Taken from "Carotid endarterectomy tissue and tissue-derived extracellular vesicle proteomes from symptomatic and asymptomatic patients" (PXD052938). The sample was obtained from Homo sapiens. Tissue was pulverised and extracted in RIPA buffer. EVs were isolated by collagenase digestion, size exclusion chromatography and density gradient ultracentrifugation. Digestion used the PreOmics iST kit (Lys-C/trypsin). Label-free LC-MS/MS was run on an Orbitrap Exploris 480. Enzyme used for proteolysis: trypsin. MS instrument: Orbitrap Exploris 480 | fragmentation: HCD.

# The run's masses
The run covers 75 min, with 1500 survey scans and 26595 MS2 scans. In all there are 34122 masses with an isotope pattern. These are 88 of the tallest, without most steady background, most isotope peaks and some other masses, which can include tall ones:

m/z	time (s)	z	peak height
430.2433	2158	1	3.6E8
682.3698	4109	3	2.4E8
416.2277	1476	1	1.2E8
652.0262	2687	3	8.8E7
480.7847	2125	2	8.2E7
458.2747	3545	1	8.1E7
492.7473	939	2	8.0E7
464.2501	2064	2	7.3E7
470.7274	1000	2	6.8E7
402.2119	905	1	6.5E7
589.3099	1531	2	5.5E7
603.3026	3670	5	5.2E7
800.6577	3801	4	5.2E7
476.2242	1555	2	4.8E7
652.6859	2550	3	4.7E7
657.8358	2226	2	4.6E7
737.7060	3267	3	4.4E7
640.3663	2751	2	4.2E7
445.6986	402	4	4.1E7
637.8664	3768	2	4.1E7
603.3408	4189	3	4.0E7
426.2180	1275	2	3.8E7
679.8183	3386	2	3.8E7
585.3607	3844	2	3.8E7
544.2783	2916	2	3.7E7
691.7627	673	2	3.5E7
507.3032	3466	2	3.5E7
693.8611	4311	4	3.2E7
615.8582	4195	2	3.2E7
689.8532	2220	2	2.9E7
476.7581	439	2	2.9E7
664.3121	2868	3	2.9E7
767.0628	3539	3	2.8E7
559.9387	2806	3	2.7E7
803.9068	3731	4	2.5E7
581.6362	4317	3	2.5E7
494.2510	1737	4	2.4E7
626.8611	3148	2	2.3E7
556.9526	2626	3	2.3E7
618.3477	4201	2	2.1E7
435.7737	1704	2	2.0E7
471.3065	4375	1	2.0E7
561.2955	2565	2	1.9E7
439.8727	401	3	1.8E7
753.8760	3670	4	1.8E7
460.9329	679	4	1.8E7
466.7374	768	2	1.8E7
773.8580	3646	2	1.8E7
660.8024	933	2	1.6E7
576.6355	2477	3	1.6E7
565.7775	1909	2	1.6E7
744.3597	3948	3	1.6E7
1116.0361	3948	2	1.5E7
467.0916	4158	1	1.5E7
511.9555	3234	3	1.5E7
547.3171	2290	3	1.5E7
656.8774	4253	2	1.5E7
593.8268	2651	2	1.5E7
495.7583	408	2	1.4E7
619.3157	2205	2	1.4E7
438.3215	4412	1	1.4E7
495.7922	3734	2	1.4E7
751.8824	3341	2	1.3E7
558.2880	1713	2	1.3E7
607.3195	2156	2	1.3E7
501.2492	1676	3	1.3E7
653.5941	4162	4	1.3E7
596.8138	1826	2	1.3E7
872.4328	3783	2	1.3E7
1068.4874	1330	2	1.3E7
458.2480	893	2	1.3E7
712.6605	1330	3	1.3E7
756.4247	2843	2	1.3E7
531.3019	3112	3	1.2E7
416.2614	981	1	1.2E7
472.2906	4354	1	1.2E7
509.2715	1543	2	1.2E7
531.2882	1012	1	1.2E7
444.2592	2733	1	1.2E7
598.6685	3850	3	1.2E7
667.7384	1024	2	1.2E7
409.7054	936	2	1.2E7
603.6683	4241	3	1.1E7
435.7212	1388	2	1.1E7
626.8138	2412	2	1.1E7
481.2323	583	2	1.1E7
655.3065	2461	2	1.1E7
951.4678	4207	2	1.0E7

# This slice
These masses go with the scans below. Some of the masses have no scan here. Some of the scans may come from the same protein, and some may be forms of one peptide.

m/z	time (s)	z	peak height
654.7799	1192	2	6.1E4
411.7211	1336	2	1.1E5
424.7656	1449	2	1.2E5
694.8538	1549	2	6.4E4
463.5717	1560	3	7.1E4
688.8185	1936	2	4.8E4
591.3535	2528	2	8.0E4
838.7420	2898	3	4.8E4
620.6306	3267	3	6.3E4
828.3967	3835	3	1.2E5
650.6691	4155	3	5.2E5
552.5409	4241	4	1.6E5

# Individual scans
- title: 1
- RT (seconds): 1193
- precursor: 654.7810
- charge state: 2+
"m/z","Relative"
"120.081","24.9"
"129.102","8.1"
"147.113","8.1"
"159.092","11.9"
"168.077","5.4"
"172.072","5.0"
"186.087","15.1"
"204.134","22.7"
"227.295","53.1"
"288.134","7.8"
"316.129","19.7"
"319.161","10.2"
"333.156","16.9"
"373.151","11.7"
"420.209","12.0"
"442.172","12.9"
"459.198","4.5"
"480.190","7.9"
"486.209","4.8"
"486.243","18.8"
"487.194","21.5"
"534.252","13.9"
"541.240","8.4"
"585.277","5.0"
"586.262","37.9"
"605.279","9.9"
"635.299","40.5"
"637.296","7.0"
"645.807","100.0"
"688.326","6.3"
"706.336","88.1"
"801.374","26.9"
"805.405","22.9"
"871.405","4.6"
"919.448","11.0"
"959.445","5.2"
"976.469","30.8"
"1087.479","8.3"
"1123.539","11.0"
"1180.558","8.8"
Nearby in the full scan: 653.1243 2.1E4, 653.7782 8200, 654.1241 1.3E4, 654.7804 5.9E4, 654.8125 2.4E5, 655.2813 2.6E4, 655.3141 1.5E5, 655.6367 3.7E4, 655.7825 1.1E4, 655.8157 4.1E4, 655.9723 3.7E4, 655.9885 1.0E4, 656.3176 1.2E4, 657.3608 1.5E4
Explained peaks: 147.113 y1 +K; 801.374 y7; 486.243 y9 2+ +AV; 129.102 y1-H2O; 159.092 immonium W
Suggested sequence: WC[Trioxidation]AVSEHEATK
Conf.: outside chance, 30%
Other possibilities: something unlisted, favoured, 70%
Protein: Serotransferrin (TF, P02787), if the peptide is right

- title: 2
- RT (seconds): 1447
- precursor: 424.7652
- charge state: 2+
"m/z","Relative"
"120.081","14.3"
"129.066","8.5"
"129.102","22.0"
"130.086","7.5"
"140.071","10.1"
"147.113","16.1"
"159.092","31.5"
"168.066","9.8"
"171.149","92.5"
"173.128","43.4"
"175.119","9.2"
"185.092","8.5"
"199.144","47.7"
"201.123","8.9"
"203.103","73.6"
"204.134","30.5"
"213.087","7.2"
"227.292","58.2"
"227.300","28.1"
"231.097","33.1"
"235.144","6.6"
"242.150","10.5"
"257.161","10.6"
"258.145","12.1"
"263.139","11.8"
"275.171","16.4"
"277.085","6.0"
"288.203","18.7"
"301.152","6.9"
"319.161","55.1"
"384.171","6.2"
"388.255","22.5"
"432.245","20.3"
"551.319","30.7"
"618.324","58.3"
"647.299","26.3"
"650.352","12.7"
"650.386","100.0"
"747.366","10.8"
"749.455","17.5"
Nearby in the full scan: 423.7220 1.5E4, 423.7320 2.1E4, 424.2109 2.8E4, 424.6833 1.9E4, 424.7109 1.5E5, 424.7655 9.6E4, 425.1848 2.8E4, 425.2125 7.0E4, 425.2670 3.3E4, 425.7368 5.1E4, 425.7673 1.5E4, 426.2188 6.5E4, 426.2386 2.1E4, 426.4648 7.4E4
Explained peaks: 147.113 y1 +K; 275.171 y2 +Q; 388.255 y3 +L; 551.319 y4 +Y; 650.386 y5 +V; 749.455 y6 +V; 199.144 b2 +VV; 129.102 y1-H2O; 130.086 y1-NH3; 257.161 y2-H2O; 258.145 y2-NH3; 171.149 a2
Suggested sequence: VVVYLQK
Conf.: secure, 99%
Protein: Dipeptidyl peptidase 1 (CTSC, P53634)
Probably mixed in: TEWLDGK (2+, m/z 424.71): 204.134 y2; 231.097 b2; 319.161 y3; 432.245 y4; 618.324 y5; 747.366 y6

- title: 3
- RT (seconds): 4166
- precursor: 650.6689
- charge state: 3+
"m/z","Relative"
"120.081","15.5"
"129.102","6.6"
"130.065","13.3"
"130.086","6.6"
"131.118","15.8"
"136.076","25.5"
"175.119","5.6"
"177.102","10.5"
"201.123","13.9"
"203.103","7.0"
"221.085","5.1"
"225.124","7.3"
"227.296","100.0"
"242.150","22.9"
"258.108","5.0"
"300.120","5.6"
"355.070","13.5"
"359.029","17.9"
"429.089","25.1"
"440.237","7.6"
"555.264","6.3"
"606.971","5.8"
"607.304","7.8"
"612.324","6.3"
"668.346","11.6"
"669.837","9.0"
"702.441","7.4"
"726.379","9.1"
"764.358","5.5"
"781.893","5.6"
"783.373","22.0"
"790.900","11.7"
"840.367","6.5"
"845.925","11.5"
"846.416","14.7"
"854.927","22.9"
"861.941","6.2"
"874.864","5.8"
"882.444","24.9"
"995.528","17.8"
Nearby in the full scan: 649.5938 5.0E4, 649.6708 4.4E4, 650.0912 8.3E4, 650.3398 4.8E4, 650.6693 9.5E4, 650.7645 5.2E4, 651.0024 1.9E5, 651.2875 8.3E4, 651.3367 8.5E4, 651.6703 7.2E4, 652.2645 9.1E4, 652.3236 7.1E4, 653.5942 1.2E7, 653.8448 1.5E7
Explained peaks: 175.119 y1 +R; 440.237 y3 +HQ; 555.264 y4 +D; 668.346 y5 +L; 783.373 y6 +D; 882.444 y7 +V; 995.528 y8 +L; 669.837 y11 2+ +DDL; 726.379 y12 2+ +L; 790.900 y13 2+ +E; 854.927 y14 2+ +Q; 242.150 b2 +LQ; 781.893 y13-H2O 2+; 845.925 y14-H2O 2+; 846.416 y14-NH3 2+; 225.124 b2-NH3
Suggested sequence: LQQELDDLLVDLDHQR
Conf.: secure, 99%
Protein: Myosin-9 (MYH9, P35579)

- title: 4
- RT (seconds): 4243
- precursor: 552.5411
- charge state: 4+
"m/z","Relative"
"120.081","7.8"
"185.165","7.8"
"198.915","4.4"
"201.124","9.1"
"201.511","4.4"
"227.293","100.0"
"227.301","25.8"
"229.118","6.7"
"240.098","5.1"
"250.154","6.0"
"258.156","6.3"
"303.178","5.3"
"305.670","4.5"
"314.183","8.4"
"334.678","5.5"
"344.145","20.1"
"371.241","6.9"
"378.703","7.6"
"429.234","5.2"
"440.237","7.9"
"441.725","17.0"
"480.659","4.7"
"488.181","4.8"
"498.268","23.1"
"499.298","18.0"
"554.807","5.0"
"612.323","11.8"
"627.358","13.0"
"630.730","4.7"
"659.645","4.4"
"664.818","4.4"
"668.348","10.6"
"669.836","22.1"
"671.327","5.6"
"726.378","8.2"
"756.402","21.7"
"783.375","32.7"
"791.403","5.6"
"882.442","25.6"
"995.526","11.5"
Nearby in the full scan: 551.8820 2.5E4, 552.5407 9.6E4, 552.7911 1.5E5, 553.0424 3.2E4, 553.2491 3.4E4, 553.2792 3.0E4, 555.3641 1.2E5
Against scan 3, the neutral mass is about 257.15 Da heavier. Shared peaks include that scan's y3, y5, y6, y7, y8, y11 2+ and y12 2+. Shifted by that mass: scan 3's b2 to 499.298 (b4 here).
Explained peaks: 303.178 y2 +QR; 440.237 y3 +H; 668.348 y5 +LD; 334.678 y5 2+; 783.375 y6 +D; 882.442 y7 +V; 441.725 y7 2+; 995.526 y8 +L; 498.268 y8 2+; 554.807 y9 2+ +L; 612.323 y10 2+ +D; 669.836 y11 2+ +D; 726.378 y12 2+ +L; 258.156 b2 +TR; 371.241 b3 +L; 499.298 b4 +Q; 250.154 b4 2+; 627.358 b5 +Q; 314.183 b5 2+; 756.402 b6 +E; 378.703 b6 2+; 305.670 b5-NH3 2+; 201.124 int. LD-CO; 229.118 int. LD; 344.145 int. LDD
Suggested sequence: TRLQQELDDLLVDLDHQR
Conf.: secure, 99%
Protein: Myosin-9 (MYH9, P35579)

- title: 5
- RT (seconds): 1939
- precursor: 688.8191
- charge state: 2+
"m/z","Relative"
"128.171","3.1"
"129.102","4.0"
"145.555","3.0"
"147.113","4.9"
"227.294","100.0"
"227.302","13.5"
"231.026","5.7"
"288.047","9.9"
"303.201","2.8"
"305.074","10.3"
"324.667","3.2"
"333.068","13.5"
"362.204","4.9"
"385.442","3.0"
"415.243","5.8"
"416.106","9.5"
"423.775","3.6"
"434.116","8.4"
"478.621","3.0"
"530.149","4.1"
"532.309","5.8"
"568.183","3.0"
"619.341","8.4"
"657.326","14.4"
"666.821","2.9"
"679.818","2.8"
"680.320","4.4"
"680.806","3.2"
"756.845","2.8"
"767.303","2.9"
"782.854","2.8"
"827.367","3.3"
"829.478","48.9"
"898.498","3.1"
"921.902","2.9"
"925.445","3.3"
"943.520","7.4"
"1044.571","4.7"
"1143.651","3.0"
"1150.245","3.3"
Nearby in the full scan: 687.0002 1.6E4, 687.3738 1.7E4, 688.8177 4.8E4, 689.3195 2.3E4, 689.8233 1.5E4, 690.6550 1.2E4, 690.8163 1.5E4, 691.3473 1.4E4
Explained peaks: no assignments
Suggested sequence: no peptide assigned

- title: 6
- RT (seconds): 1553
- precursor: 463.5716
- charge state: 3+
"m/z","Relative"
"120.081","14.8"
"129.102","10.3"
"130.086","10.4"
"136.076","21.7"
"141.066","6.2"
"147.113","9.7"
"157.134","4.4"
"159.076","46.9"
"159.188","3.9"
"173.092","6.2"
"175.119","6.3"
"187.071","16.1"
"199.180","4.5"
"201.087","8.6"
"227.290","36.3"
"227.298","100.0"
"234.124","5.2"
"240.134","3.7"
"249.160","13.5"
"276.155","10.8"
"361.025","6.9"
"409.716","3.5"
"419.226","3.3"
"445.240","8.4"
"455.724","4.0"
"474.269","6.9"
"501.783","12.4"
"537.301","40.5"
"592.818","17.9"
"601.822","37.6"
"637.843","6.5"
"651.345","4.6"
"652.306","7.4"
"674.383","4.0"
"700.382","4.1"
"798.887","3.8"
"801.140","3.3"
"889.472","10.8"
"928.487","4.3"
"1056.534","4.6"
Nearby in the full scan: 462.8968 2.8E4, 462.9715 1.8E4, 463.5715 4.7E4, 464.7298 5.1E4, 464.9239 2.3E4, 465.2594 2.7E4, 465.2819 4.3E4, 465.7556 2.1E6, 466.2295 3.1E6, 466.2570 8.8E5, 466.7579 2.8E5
Explained peaks: 147.113 y1 +K; 276.155 y2 +E; 674.383 y5 +RLE; 889.472 y7 +SQ; 445.240 y7 2+; 501.783 y8 2+ +L; 537.301 y9 2+ +A; 601.822 y10 2+ +E; 187.071 b2 +DA; 129.102 y1-H2O; 130.086 y1-NH3; 592.818 y10-H2O 2+; 159.076 a2; 173.092 int. AE-CO; 201.087 int. AE
Suggested sequence: DAEALSQRLEEK
Conf.: secure, 99%
Protein: Myosin-10 (MYH10, P35580)

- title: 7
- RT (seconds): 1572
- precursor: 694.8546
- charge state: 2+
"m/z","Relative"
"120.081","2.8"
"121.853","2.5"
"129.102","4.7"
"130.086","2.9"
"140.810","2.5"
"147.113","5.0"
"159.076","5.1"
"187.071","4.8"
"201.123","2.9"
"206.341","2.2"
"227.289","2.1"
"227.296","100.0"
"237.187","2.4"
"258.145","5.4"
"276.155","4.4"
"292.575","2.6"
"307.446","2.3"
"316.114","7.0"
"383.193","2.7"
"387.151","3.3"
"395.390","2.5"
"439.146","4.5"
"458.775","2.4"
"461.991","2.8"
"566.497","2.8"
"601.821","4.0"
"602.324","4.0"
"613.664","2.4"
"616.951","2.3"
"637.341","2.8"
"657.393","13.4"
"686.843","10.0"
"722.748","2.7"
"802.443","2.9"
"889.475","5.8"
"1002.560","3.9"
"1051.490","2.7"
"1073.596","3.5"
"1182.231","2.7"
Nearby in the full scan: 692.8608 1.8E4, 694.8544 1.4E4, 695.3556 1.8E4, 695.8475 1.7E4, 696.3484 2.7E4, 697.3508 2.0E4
Same neutral mass as scan 6, in a different charge state and at about the same time. Recurring here: scan 6's b2, y1, y2, y7 and y10 2+.
Explained peaks: 147.113 y1 +K; 276.155 y2 +E; 802.443 y6; 889.475 y7 +S; 1002.560 y8 +L; 1073.596 y9 +A; 601.821 y10 2+ +E; 637.341 y11 2+ +A; 187.071 b2 +DA; 316.114 b3 +E; 387.151 b4 +A; 129.102 y1-H2O; 130.086 y1-NH3; 258.145 y2-H2O; 159.076 a2; 602.324 y10 2+ 13C
Suggested sequence: DAEALSQRLEEK
Conf.: secure, 99%
Protein: Myosin-10 (MYH10, P35580)

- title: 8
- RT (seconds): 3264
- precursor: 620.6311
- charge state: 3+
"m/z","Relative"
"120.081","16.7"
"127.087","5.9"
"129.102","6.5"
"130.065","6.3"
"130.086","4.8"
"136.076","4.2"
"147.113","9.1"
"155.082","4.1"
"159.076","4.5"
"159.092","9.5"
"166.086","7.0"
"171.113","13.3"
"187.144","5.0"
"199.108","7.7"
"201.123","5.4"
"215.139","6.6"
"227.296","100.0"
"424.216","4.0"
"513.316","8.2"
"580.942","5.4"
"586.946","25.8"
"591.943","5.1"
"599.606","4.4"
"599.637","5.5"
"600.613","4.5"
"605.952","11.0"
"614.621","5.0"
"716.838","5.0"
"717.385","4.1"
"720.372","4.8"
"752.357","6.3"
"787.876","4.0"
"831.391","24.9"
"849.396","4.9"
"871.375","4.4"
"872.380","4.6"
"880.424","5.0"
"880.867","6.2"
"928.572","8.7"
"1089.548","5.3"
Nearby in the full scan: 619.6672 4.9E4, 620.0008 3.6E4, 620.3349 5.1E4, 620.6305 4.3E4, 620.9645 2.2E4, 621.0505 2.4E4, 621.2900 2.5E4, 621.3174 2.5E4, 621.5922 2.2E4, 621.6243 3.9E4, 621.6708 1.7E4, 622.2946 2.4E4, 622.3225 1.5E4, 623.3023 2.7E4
Explained peaks: 147.113 y1 +K; 871.375 y9; 716.838 y13 2+; 752.357 y14 2+ +A; 787.876 y15 2+ +A; 831.391 y16 2+ +S; 586.946 y17 3+ +P; 199.108 b2 +TP; 129.102 y1-H2O; 130.086 y1-NH3; 171.113 a2; 614.621 precursor-H2O 3+; 136.076 immonium Y; 159.092 immonium W; 872.380 y9 13C
Suggested sequence: TPSAAYLWVGTGASEAEK with a sodium ion in place of a proton (+21.982 Da); the site is not settled
Conf.: uncertain, 40%
Other possibilities: something unlisted, uncertain, 60%
Protein: Gelsolin (GSN, P06396), if the peptide is right

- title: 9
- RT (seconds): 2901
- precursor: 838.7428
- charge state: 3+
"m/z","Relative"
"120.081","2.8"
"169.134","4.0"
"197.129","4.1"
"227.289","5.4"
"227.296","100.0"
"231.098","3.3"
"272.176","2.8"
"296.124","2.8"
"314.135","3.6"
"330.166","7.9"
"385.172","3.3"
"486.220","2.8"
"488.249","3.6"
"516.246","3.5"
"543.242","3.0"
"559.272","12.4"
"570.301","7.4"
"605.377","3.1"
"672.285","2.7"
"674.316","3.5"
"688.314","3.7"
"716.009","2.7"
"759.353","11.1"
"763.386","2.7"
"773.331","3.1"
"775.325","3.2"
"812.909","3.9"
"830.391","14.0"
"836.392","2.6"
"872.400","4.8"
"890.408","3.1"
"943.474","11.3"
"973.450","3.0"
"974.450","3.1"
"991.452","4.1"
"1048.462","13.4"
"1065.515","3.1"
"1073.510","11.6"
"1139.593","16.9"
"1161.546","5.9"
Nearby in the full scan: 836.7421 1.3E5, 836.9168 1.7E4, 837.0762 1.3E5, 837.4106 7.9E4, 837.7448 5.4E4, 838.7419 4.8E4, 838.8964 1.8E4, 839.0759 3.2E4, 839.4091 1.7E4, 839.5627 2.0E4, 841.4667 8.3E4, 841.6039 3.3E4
Explained peaks: 559.272 y5; 688.314 y6 +E; 759.353 y7 +A; 830.391 y8 +A; 943.474 y9 +L; 1139.593 y11 +PV; 570.301 y11 2+; 812.909 y16 2+; 231.098 b2 +TE; 890.408 b9; 991.452 b10 +T; 314.135 b3-H2O; 543.242 b6-H2O; 672.285 b7-H2O; 773.331 b8-H2O; 872.400 b9-H2O; 973.450 b10-H2O; 330.166 int. ETV; 385.172 int. PSEA; 974.450 b10-H2O 13C
Suggested sequence: TETGATETVTPSEAPVLAAEPEADK
Conf.: probable, 90%
Protein: Thioredoxin domain-containing protein 5 (TXNDC5, Q8NBS9)

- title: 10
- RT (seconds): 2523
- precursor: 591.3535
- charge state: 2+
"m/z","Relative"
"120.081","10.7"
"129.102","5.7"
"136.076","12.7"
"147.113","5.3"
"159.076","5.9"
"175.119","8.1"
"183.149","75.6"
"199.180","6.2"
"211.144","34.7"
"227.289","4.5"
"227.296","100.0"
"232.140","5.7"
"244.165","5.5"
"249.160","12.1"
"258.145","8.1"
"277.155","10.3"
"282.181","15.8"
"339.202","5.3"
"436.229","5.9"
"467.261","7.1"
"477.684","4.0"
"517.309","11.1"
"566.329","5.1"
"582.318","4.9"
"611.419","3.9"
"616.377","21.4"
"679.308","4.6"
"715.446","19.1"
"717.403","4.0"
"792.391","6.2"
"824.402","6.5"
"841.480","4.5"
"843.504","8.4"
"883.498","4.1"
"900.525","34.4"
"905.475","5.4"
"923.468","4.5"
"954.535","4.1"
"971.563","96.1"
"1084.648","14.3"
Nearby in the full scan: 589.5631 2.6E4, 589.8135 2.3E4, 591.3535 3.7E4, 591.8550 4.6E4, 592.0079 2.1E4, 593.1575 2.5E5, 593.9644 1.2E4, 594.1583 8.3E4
Explained peaks: 175.119 y1 +R; 232.140 y2 +G; 517.309 y5 +TAL; 616.377 y6 +V; 715.446 y7 +V; 843.504 y8 +Q; 900.525 y9 +G; 971.563 y10 +A; 1084.648 y11 +I; 211.144 b2 +PI; 282.181 b3 +A; 339.202 b4 +G; 467.261 b5 +Q; 566.329 b6 +V; 883.498 y9-NH3; 954.535 y10-NH3; 183.149 a2
Suggested sequence: PIAGQVVTALGR
Conf.: secure, 99%
Protein: Transforming growth factor beta-1-induced transcript 1 protein (TGFB1I1, O43294)

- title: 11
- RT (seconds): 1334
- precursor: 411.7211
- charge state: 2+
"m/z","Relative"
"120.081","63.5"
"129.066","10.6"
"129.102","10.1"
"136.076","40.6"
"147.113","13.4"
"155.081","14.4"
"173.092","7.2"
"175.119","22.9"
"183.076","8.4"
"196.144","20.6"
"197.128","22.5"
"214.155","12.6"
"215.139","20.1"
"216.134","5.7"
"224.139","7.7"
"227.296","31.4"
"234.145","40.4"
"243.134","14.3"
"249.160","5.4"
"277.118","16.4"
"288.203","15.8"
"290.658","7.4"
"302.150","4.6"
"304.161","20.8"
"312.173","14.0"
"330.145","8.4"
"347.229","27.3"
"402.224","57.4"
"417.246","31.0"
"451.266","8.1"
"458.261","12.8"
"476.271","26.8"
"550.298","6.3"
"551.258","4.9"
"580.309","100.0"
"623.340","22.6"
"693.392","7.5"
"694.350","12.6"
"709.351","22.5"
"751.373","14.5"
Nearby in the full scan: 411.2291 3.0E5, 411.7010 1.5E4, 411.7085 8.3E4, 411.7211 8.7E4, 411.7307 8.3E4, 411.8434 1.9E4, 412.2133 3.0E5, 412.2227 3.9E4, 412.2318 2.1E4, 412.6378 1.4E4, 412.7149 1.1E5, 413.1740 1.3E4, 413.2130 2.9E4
Explained peaks: 147.113 y1 +K; 234.145 y2 +S; 580.309 y5 +FAQ; 290.658 y5 2+; 693.392 y6 +I; 243.134 b2 +EI; 129.102 y1-H2O; 216.134 y2-H2O; 215.139 a2; 120.081 immonium F
Suggested sequence: EIFAQSK
Conf.: probable, 90%
Protein: Myosin-10 (MYH10, P35580)

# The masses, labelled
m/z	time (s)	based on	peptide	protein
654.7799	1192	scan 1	WC[Trioxidation]AVSEHEATK (only a guess)	TF, if the peptide is right
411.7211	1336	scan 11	EIFAQSK	MYH10
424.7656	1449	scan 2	VVVYLQK	CTSC
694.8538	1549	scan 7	DAEALSQRLEEK	MYH10
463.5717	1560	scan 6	DAEALSQRLEEK	MYH10
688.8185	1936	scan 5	unknown	-
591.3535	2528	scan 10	PIAGQVVTALGR	TGFB1I1
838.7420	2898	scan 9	TETGATETVTPSEAPVLAAEPEADK	TXNDC5
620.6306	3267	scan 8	TPSAAYLWVGTGASEAEK with a sodium ion in place of a proton (+21.982 Da); the site is not settled (only a guess)	GSN, if the peptide is right
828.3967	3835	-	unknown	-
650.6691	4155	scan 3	LQQELDDLLVDLDHQR	MYH9
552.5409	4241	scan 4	TRLQQELDDLLVDLDHQR	MYH9

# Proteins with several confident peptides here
- Scans 3 and 4: 2 peptides of Myosin-9 (MYH9, P35579). These scans cover residues 1416-1433 of its 1960 residues.
- Scans 6, 7 and 11: 2 peptides of Myosin-10 (MYH10, P35580). These scans cover residues 1400-1411 and 1670-1676 of its 1976 residues.